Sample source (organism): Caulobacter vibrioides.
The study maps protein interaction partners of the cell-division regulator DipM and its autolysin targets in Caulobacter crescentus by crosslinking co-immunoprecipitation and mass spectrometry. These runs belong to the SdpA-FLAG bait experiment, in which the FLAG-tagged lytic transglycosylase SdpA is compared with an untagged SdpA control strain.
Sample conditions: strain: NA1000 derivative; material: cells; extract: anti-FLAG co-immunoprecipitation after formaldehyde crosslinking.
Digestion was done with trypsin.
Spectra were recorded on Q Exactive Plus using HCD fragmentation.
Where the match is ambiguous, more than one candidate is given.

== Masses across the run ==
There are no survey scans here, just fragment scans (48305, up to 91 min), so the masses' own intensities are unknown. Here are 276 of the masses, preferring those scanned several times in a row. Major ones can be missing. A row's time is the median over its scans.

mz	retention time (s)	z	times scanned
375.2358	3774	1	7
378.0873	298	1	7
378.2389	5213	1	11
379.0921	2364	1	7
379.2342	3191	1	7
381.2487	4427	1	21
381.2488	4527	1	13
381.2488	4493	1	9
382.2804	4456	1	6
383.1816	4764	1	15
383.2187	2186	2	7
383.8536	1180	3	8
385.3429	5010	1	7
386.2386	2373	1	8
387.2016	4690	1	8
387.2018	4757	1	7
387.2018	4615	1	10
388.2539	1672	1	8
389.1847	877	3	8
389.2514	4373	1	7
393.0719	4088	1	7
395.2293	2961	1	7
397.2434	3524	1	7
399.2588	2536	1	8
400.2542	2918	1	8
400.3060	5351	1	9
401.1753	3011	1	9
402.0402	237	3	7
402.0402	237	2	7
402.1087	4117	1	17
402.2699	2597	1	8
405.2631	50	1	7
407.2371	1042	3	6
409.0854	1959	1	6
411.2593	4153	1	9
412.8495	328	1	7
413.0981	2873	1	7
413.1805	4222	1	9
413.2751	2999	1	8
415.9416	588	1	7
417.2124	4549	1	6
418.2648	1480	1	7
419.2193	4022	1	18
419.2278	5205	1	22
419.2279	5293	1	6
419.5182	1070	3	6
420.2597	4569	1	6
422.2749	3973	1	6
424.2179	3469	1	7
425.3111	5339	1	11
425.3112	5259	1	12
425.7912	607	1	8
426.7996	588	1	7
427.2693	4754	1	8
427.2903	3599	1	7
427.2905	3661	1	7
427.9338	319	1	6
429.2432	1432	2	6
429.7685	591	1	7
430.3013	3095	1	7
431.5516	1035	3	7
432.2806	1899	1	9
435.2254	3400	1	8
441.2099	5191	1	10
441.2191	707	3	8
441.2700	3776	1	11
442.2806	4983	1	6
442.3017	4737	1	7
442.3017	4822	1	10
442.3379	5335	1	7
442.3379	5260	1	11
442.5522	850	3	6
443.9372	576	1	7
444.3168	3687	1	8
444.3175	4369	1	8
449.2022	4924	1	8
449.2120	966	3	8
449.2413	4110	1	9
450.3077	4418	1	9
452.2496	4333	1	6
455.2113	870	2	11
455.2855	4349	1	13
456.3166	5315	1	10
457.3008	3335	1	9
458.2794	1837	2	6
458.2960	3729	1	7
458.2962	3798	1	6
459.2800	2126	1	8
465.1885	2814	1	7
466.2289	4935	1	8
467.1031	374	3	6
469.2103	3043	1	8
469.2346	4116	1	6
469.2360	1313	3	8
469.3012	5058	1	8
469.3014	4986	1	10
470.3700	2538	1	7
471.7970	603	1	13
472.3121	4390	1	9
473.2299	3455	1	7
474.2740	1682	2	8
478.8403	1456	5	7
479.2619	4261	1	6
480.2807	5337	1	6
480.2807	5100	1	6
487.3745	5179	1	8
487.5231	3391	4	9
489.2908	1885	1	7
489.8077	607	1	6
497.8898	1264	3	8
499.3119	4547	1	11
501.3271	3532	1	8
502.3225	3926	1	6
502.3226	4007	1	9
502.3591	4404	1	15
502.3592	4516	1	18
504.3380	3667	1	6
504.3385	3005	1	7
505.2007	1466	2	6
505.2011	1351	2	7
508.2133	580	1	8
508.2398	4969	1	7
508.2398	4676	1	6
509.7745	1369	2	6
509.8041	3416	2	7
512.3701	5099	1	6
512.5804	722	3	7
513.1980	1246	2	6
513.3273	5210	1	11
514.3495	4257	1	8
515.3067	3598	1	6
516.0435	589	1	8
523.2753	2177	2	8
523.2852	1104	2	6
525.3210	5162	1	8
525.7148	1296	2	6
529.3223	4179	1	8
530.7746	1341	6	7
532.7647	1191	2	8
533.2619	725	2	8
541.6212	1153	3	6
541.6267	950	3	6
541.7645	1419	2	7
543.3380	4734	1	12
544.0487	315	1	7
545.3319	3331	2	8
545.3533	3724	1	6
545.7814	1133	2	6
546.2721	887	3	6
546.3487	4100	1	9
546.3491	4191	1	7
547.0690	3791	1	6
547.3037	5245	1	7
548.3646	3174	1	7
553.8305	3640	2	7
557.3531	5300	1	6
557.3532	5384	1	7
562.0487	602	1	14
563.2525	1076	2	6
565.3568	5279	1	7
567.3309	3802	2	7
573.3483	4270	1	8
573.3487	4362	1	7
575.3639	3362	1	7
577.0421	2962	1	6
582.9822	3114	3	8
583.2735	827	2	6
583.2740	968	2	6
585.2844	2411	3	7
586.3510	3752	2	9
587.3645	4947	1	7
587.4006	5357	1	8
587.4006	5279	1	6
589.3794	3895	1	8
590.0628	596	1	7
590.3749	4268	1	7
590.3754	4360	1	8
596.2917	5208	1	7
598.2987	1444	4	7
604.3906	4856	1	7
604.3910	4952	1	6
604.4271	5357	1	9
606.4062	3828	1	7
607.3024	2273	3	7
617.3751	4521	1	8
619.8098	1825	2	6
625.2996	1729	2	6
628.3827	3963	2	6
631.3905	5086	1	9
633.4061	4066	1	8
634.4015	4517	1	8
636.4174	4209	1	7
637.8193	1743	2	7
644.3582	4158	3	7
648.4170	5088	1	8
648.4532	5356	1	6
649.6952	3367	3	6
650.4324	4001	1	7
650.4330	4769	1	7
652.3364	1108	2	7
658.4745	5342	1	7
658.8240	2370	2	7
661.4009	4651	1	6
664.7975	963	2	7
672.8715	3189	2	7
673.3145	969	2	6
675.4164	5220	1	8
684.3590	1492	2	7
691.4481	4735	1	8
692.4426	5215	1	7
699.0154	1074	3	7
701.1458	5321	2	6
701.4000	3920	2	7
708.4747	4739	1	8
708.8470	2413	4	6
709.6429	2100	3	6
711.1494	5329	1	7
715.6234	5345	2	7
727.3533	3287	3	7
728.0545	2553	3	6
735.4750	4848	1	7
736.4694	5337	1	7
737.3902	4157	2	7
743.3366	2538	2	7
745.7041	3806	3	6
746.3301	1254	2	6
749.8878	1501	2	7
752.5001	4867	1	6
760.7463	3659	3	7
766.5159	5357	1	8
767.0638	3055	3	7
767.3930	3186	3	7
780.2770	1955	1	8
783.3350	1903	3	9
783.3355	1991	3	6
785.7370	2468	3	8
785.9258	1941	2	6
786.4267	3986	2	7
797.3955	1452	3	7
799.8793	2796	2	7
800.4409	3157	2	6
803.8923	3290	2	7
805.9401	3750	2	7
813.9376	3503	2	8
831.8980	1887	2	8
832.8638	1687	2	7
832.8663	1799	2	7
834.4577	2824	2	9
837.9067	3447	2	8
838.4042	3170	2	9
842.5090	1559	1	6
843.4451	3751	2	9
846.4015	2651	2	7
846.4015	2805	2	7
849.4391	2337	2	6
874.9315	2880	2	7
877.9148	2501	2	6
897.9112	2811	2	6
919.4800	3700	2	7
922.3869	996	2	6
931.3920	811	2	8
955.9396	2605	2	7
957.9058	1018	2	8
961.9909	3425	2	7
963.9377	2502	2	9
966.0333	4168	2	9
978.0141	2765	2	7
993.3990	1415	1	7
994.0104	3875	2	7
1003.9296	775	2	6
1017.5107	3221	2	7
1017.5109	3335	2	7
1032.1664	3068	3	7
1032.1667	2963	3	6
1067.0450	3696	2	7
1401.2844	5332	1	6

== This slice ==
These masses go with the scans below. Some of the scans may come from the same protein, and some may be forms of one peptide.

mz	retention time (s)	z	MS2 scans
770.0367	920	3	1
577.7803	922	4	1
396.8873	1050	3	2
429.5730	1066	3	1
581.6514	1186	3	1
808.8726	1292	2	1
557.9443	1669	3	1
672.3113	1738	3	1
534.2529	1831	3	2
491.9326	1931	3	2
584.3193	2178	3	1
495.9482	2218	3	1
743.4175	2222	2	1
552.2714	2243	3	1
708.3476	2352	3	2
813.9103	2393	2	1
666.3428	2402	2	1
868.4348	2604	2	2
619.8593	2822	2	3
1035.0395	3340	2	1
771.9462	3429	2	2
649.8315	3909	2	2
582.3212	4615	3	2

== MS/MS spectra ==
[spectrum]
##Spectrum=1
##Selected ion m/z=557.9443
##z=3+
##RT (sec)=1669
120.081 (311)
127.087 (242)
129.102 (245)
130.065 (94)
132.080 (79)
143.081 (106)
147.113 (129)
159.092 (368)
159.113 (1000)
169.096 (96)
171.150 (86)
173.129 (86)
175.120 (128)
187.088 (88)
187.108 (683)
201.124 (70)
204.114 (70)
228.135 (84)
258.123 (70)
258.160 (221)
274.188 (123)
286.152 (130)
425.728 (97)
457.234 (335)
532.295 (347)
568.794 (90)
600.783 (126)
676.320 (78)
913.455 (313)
Proposed peptide: SVVWATDPM[+15.9949]HGNTLK
Match probability: 0.90
Interpreted peaks:
mz,ion
129.10,y1-18
147.11,y1
159.09,W immonium
159.11,a2
169.10,b2-18
187.11,b2
258.12,internal WA
457.23,y8^2
600.78,y11^2
913.46,y8

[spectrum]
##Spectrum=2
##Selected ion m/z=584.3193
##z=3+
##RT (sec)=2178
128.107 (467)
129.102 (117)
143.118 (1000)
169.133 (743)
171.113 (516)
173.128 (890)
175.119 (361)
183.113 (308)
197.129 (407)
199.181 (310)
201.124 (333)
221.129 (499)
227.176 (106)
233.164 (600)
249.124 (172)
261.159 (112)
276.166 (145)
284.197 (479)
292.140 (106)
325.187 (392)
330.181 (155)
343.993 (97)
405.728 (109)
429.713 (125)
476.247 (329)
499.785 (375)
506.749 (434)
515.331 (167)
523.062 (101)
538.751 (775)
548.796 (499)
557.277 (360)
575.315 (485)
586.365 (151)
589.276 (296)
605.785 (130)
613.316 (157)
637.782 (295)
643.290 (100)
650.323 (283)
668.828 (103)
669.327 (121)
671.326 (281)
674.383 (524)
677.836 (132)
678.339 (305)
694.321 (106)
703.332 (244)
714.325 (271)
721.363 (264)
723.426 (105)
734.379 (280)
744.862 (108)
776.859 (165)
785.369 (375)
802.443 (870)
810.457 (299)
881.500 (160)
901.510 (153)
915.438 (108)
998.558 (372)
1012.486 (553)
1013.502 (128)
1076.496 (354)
Proposed peptide: GILLEEGSAASHAGIVAR
Match probability: 0.99
Interpreted peaks:
mz,ion
143.12,a2
171.11,b2
175.12,y1
284.20,b3
405.73,y8^2
515.33,y5
548.80,y12^2
586.37,y6
613.32,y13^2
668.83,y14-18^2
669.33,y14-17^2
677.84,y14^2
723.43,y7
734.38,y15^2
810.46,y8
881.50,y9

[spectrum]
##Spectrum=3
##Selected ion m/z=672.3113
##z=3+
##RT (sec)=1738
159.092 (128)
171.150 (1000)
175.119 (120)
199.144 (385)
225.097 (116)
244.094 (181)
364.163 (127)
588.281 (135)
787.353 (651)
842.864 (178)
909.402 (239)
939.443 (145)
Proposed peptide: VVDQPDADHVTLTMEC[+57.0215]GK
Match probability: 0.90
Interpreted peaks:
mz,ion
171.15,a2
199.14,b2
244.09,internal DQ
364.16,y3
588.28,y10^2
787.35,y14^2
842.86,y15-17^2

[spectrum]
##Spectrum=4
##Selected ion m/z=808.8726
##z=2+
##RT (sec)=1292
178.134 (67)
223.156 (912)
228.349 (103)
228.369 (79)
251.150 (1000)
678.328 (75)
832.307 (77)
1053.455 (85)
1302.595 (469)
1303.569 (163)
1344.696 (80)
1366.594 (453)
Proposed peptide: HLPTDYPDM[+15.9949]GAVER
Match probability: 0.60
Interpreted peaks:
mz,ion
223.16,a2
251.15,b2
678.33,y6
1053.46,y9
1302.60,y12-64
1366.59,y12

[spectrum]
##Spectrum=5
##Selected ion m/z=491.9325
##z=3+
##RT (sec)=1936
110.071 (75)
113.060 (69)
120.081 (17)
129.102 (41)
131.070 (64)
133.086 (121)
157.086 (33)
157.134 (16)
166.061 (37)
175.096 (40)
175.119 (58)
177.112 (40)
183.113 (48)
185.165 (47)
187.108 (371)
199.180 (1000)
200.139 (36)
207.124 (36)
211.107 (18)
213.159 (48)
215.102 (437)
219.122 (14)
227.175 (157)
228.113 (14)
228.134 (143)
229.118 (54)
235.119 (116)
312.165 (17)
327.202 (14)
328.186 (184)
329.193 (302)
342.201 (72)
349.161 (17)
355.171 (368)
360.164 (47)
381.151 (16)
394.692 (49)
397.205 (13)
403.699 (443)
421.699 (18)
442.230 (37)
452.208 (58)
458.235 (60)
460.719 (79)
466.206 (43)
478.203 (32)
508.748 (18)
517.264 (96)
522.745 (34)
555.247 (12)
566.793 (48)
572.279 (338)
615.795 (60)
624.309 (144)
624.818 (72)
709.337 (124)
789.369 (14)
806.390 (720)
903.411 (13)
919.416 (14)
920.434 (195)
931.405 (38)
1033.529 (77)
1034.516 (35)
Proposed peptide: LIDVLNPHNEPGR
Match probability: 0.99
Interpreted peaks:
mz,ion
110.07,H immonium
175.12,y1
185.17,internal VL-28
187.11,internal DV-28
199.18,a2
200.14,internal LN-28
207.12,internal PH-28
213.16,internal VL
215.10,internal DV
227.18,b2
228.13,internal LN
229.12,internal ID
235.12,internal PH
312.17,y3-17
327.20,internal VLN
328.19,internal IDV
329.19,y3
342.20,b3
349.16,internal NPH
355.17,y6^2
381.15,internal HNE
394.69,y7-18^2
403.70,y7^2
442.23,internal DVLN
452.21,y8-17^2
458.24,y4
460.72,y8^2
478.20,internal PHNE
508.75,y9-17^2
517.26,y9^2
555.25,y5-17
566.79,y10^2
572.28,y5
615.80,y11-17^2
624.31,y11^2
709.34,y6
789.37,y7-17
806.39,y7
903.41,y8-17
920.43,y8

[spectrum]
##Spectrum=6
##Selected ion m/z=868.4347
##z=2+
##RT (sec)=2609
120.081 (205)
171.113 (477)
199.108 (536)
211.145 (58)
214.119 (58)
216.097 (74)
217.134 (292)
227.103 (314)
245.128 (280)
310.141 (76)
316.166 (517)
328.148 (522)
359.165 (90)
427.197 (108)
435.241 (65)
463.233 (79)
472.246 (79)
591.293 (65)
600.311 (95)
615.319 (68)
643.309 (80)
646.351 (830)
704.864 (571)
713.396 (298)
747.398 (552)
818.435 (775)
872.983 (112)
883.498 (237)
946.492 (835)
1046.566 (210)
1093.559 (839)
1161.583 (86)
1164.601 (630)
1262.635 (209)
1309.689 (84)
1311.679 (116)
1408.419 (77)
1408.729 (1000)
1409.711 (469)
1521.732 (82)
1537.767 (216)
Proposed peptide: TPEPFAFQATPSTSVR
Match probability: 0.99
Interpreted peaks:
mz,ion
120.08,F immonium
171.11,a2
199.11,b2
217.13,internal PF-28
227.10,internal PE
245.13,internal PF
310.14,b3-18
316.17,internal PFA
328.15,b3
463.23,internal PFAF
591.29,internal PFAFQ
643.31,b6
646.35,y6
704.86,y13^2
747.40,y7
818.44,y8
946.49,y9
1093.56,y10
1164.60,y11
1311.68,y12
1408.73,y13
1537.77,y14

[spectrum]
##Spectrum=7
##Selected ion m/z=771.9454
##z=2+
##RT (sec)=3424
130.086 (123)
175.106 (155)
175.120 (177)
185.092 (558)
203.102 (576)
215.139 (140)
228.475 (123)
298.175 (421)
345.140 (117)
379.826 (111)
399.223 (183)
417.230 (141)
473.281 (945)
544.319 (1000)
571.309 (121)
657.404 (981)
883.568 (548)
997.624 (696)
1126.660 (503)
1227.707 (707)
Proposed peptide: TTLTENILLAGGAIR
Match probability: 0.99
Interpreted peaks:
mz,ion
175.11,a2
175.12,y1
185.09,b2-18
203.10,b2
215.14,internal TL
298.18,b3-18
345.14,internal TEN
399.22,b4-18
417.23,b4
473.28,y5
544.32,y6
657.40,y7
883.57,y9
997.62,y10
1126.66,y11
1227.71,y12

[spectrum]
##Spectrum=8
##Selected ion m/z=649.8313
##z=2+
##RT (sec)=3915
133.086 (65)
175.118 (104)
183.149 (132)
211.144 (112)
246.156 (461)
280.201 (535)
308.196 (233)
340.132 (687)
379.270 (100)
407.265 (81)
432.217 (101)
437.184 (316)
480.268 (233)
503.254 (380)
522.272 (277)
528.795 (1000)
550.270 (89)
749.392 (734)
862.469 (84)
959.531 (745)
Proposed peptide: [-17.0265]-QMPPLVFAGEAR
Match probability: 0.99
Interpreted peaks:
mz,ion
175.12,y1
183.15,internal PL-28
211.14,internal PL
246.16,y2
308.20,internal PPL
340.13,b3
407.27,internal PPLV
432.22,y4
437.18,b4
480.27,y9^2
503.25,y5
522.27,a5
528.80,y10^2
550.27,b5
749.39,y7
862.47,y8
959.53,y9

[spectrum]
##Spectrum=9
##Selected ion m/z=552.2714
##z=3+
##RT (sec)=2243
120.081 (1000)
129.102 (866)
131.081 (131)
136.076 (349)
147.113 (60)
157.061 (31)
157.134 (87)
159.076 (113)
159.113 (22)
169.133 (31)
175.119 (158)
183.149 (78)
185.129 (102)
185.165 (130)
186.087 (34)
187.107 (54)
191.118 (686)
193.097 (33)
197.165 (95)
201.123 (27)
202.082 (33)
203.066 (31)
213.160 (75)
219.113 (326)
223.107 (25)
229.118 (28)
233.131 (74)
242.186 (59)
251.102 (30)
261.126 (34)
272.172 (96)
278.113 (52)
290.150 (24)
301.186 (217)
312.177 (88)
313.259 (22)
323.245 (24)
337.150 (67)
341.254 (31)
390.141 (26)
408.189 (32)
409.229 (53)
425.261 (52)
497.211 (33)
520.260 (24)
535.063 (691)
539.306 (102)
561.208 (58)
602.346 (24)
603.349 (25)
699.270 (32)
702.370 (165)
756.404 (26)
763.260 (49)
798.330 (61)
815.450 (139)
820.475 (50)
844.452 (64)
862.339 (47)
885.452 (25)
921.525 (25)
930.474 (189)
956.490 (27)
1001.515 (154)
Proposed peptide: AFASGGYADLYNIHR
Match probability: 0.99
Interpreted peaks:
mz,ion
120.08,F immonium
131.08,internal AS-28
136.08,Y immonium
159.08,internal AS
175.12,y1
191.12,a2
201.12,internal DL-28
202.08,internal SGG
219.11,b2
229.12,internal DL
278.11,internal YN
290.15,b3
312.18,y2
425.26,y3
539.31,y4
702.37,y5
815.45,y6
930.47,y7
1001.52,y8

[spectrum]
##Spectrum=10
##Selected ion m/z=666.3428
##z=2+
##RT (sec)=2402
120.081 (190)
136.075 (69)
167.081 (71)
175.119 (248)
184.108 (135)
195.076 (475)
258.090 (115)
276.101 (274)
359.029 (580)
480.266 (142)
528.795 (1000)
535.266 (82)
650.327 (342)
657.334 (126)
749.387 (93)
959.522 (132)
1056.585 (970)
Against scan 8, the neutral mass is about 33.02 Da heavier. Shared peaks include that scan's y1, y7, y9, y9^2 and y10^2.
Proposed peptide: QM[+15.9949]PPLVFAGEAR
Match probability: 0.90
Interpreted peaks:
mz,ion
120.08,F immonium
175.12,y1
258.09,b2-18
276.10,b2
480.27,y9^2
528.80,y10^2
650.33,y6
657.33,p-18^2
749.39,y7
959.52,y9
1056.59,y10

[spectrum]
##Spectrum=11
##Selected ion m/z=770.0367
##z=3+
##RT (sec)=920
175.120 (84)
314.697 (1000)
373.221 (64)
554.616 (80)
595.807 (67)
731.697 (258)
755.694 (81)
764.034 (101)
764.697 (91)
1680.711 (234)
Proposed peptide: DTTTLDREGETTGTSDVRPTR
Match probability: 0.60
Interpreted peaks:
mz,ion
175.12,y1
314.70,y5^2
373.22,y3
595.81,y11^2
731.70,y20^3
764.03,p-18^3
1680.71,b16

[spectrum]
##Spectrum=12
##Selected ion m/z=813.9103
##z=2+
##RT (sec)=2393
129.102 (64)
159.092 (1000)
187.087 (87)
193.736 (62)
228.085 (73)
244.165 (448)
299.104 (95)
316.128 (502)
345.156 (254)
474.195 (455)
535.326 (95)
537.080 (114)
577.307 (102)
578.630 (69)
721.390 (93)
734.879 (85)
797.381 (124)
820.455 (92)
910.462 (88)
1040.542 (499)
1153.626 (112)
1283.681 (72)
Proposed peptide: SAWEIGYVADKYPK
Match probability: 0.99
Interpreted peaks:
mz,ion
129.10,y1-18
159.09,W immonium
244.17,y2
316.13,internal WE
345.16,b3
474.20,b4
535.33,y4
577.31,y10^2
721.39,y6
734.88,y12^2
820.46,y7
1040.54,y9
1153.63,y10

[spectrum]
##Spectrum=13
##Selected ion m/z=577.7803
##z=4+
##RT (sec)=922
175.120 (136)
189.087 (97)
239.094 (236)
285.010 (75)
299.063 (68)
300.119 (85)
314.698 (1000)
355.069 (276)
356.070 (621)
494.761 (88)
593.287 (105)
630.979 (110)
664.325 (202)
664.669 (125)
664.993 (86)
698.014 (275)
Proposed peptide: DTTTLDREGETTGTSDVRPTR
Match probability: 0.90
Interpreted peaks:
mz,ion
175.12,y1
189.09,a2
300.12,b3-18
314.70,y5^2
494.76,y9^2
664.33,y18^3
698.01,y19^3

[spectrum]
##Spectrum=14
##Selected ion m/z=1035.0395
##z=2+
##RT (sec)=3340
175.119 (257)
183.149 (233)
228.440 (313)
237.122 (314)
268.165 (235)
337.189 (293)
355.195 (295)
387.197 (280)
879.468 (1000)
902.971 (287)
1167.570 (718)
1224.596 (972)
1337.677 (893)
Proposed peptide: TYPLGSILGGGSSPPLNAPDR
Match probability: 0.90
Interpreted peaks:
mz,ion
175.12,y1
237.12,a2
268.17,internal PLG
355.20,internal PLGS
387.20,y3
879.47,y8
902.97,y19^2
1167.57,y12
1224.60,y13
1337.68,y14

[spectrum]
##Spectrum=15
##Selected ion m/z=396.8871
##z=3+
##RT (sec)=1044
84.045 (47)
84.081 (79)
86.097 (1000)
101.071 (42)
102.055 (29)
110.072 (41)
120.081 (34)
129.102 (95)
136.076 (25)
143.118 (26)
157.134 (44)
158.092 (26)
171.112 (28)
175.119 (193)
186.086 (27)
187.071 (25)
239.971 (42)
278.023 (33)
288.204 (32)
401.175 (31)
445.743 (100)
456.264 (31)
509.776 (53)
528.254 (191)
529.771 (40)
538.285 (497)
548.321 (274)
Proposed peptide: LGQARDPYLR
Match probability: 0.99
Interpreted peaks:
mz,ion
84.05,Q-17 immonium
86.10,L/I immonium
101.07,Q immonium
136.08,Y immonium
143.12,a2
158.09,y1-17
171.11,b2
175.12,y1
186.09,internal GQ
288.20,y2
445.74,y7^2
509.78,y8^2
529.77,y9-17^2
538.29,y9^2
548.32,y4

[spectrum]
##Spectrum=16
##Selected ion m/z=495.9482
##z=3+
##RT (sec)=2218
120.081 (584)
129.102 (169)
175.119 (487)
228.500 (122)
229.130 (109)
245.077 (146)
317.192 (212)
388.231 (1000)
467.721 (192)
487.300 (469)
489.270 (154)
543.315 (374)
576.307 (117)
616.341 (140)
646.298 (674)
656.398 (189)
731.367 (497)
Proposed peptide: KATELLVDEVAAAR
Match probability: 0.99
Interpreted peaks:
mz,ion
175.12,y1
229.13,y2-17
245.08,internal DE
317.19,y3
388.23,y4
487.30,y5
543.32,b5
616.34,y6
656.40,b6
731.37,y7

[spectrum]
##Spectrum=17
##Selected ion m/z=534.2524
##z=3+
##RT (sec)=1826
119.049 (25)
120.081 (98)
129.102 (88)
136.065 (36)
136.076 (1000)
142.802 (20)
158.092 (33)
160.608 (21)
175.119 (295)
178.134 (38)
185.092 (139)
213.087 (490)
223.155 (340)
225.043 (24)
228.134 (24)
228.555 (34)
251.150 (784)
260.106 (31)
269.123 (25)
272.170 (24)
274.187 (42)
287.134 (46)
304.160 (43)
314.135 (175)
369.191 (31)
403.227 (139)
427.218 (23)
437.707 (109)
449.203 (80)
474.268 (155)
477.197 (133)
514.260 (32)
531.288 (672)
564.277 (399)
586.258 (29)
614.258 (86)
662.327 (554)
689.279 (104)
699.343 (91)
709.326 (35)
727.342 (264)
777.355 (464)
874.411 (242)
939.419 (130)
Proposed peptide: HLPTDYPDMGAVER
Match probability: 0.99
Interpreted peaks:
mz,ion
136.08,Y immonium
158.09,y1-17
175.12,y1
185.09,internal PD-28
213.09,internal PD
223.16,a2
228.13,internal GAV
251.15,b2
260.11,internal MGA
287.13,y2-17
304.16,y2
314.14,internal PTD
403.23,y3
427.22,internal LPTD
437.71,y8^2
474.27,y4
477.20,internal PTDY
514.26,y5-17
531.29,y5
564.28,b5
662.33,y6
689.28,internal PTDYPD
699.34,a6
709.33,b6-18
727.34,b6
777.36,y7
874.41,y8
939.42,b8

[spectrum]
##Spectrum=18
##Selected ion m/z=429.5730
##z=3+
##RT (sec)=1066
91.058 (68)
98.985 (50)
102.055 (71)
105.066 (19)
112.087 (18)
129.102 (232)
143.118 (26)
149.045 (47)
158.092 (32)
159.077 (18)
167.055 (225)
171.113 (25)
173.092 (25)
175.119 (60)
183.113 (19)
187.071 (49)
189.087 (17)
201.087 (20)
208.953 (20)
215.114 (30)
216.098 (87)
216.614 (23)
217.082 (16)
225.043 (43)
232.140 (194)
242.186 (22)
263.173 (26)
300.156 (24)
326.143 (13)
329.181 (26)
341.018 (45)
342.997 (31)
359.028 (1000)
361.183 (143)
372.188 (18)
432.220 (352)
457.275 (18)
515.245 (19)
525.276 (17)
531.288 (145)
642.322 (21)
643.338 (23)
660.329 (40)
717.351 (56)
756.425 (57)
Proposed peptide: LKSQLGEVAEGR
Match probability: 0.99
Interpreted peaks:
mz,ion
102.06,E immonium
112.09,R-17 immonium
158.09,y1-17
175.12,y1
215.11,y2-17
216.61,y4^2
232.14,y2
242.19,b2
300.16,internal LGE
329.18,internal SQL
361.18,y3
432.22,y4
457.28,b4
531.29,y5
642.32,y6-18
660.33,y6
717.35,y7
756.43,b7

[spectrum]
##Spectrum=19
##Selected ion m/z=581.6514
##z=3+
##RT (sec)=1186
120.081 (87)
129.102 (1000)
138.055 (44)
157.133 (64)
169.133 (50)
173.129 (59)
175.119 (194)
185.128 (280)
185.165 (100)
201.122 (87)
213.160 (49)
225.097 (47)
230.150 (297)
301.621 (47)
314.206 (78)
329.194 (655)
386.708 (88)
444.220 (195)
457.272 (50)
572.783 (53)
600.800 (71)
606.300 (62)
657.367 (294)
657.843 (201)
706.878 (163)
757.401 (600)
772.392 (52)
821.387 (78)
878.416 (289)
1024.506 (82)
Proposed peptide: TKTVLVVDDDPTQRR
Match probability: 0.99
Interpreted peaks:
mz,ion
173.13,internal TV-28
175.12,y1
185.17,internal VL-28
201.12,internal TV
213.16,internal VL
230.15,b2
314.21,internal TVL
329.19,y5^2
386.71,y6^2
444.22,y7^2
600.80,y10^2
757.40,y13^2

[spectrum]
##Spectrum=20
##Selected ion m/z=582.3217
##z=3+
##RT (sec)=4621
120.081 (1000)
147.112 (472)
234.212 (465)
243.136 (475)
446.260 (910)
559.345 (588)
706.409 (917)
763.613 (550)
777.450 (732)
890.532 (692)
Proposed peptide: LNGEQALELAFLVAEK
Match probability: 0.90
Interpreted peaks:
mz,ion
120.08,F immonium
147.11,y1
446.26,y4
559.35,y5
706.41,y6
777.45,y7
890.53,y8

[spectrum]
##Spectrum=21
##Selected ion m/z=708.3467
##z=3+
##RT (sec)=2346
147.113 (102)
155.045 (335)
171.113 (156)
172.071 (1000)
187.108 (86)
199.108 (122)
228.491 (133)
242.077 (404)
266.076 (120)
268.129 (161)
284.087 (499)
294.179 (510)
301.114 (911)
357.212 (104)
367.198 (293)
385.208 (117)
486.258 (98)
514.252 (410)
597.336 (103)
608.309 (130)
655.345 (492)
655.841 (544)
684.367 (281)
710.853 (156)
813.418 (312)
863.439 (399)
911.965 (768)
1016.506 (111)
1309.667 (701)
Proposed peptide: NGEPTSVEPGDKEVSGFVFK
Match probability: 0.90
Interpreted peaks:
mz,ion
147.11,y1
155.05,b2-17
171.11,internal PT-28
172.07,b2
187.11,internal SV
199.11,internal PT
284.09,b3-17
294.18,y2
301.11,b3
357.21,internal KEV
385.21,internal PTSV
514.25,internal PTSVE
597.34,y5
608.31,y17^3
655.35,y12^2
655.84,y12^2 13C
684.37,y6
710.85,y13-18^2
863.44,y16^2
911.97,y17^2
1309.67,y12

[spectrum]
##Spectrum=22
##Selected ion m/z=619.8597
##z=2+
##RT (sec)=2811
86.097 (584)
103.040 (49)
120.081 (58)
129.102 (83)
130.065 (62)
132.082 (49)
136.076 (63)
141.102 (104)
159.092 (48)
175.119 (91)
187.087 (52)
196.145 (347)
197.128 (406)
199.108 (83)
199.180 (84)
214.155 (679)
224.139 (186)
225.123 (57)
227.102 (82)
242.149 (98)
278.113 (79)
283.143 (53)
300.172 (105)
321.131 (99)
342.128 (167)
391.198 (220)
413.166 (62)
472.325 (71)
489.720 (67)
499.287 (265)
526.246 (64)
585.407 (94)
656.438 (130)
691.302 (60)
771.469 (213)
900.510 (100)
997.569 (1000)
Proposed peptide: QLPEDAILIAR
Match probability: 0.99
Interpreted peaks:
mz,ion
86.10,L/I immonium
175.12,y1
199.11,internal PE-28
214.16,a2
224.14,b2-18
225.12,b2-17
227.10,internal PE
242.15,b2
342.13,internal PED
413.17,internal PEDA
472.33,y4
499.29,y9^2
526.25,internal PEDAI
585.41,y5
656.44,y6
771.47,y7
900.51,y8
997.57,y9

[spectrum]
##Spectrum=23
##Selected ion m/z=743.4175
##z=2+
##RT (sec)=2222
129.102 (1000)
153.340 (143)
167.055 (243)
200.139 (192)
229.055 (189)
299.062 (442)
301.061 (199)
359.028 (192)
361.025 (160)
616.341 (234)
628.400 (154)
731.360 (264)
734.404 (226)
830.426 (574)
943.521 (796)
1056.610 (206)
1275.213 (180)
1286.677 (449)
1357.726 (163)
Proposed peptide: KATELLVDEVAAAR
Match probability: 0.99
Interpreted peaks:
mz,ion
200.14,b2
616.34,y6
731.36,y7
734.40,p-18^2
830.43,y8
943.52,y9
1056.61,y10
1286.68,y12
1357.73,y13

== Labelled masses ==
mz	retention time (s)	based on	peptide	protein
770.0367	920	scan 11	DTTTLDREGETTGTSDVRPTR (uncertain)	truB, if the peptide is right
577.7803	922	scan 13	DTTTLDREGETTGTSDVRPTR	truB
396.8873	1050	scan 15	LGQARDPYLR	ptsP
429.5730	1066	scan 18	LKSQLGEVAEGR	Phospho-2-dehydro-3-deoxyheptonate aldolase (A0A0H3CBY3)
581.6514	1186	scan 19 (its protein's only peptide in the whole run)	TKTVLVVDDDPTQRR	tacA (rests on one peptide)
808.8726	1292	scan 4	HLPTDYPDM[+15.9949]GAVER (uncertain)	Phospho-2-dehydro-3-deoxyheptonate aldolase (A0A0H3CBY3), if the peptide is right
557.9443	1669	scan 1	SVVWATDPM[+15.9949]HGNTLK	Phospho-2-dehydro-3-deoxyheptonate aldolase (A0A0H3CBY3)
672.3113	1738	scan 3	VVDQPDADHVTLTMEC[+57.0215]GK	truB
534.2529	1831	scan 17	HLPTDYPDMGAVER	Phospho-2-dehydro-3-deoxyheptonate aldolase (A0A0H3CBY3)
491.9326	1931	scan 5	LIDVLNPHNEPGR	Phospho-2-dehydro-3-deoxyheptonate aldolase (A0A0H3CBY3)
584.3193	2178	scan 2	GILLEEGSAASHAGIVAR	ptsP
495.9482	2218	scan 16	KATELLVDEVAAAR	ribA
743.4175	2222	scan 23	KATELLVDEVAAAR	ribA
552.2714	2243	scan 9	AFASGGYADLYNIHR	Phospho-2-dehydro-3-deoxyheptonate aldolase (A0A0H3CBY3)
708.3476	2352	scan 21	NGEPTSVEPGDKEVSGFVFK	prfC
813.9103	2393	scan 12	SAWEIGYVADKYPK	prfC
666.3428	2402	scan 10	QM[+15.9949]PPLVFAGEAR	Phospho-2-dehydro-3-deoxyheptonate aldolase (A0A0H3CBY3)
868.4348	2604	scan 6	TPEPFAFQATPSTSVR	Glucan 1,4-beta-glucosidase (A0A0H3C7X7)
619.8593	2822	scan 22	QLPEDAILIAR	ptsP
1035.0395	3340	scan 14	TYPLGSILGGGSSPPLNAPDR	Glucan 1,4-beta-glucosidase (A0A0H3C7X7)
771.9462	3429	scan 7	TTLTENILLAGGAIR	prfC
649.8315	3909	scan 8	[-17.0265]-QMPPLVFAGEAR	Phospho-2-dehydro-3-deoxyheptonate aldolase (A0A0H3CBY3)
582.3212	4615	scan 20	LNGEQALELAFLVAEK	Phospho-2-dehydro-3-deoxyheptonate aldolase (A0A0H3CBY3)

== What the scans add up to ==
- Scans 1, 5, 8, 9, 10, 17, 18 and 20: 7 peptides of Phospho-2-dehydro-3-deoxyheptonate aldolase (CCNA_02385, A0A0H3CBY3). These scans cover residues 17-30, 37-48, 50-61, 171-185, 305-317, 346-360 and 430-445 of its 459 residues. Scan 4 may belong here too.
- Scans 2, 15 and 22: 3 peptides of phosphoenolpyruvate--protein phosphotransferase (ptsP, A0A0H3C823). These scans cover residues 295-304, 330-340 and 357-374 of its 754 residues.
- Scans 3 and 13: 2 peptides of tRNA pseudouridine synthase B (truB, P58063). These scans cover residues 84-104 and 159-176 of its 310 residues. Scan 11 may belong here too.
- Scans 6 and 14: 2 peptides of Glucan 1,4-beta-glucosidase (CCNA_00839, A0A0H3C7X7). These scans cover residues 86-106 and 674-689 of its 826 residues.
- Scans 7, 12 and 21: 3 peptides of Peptide chain release factor 3 (prfC, A0A0H3C769). These scans cover residues 26-40, 288-307 and 511-524 of its 534 residues.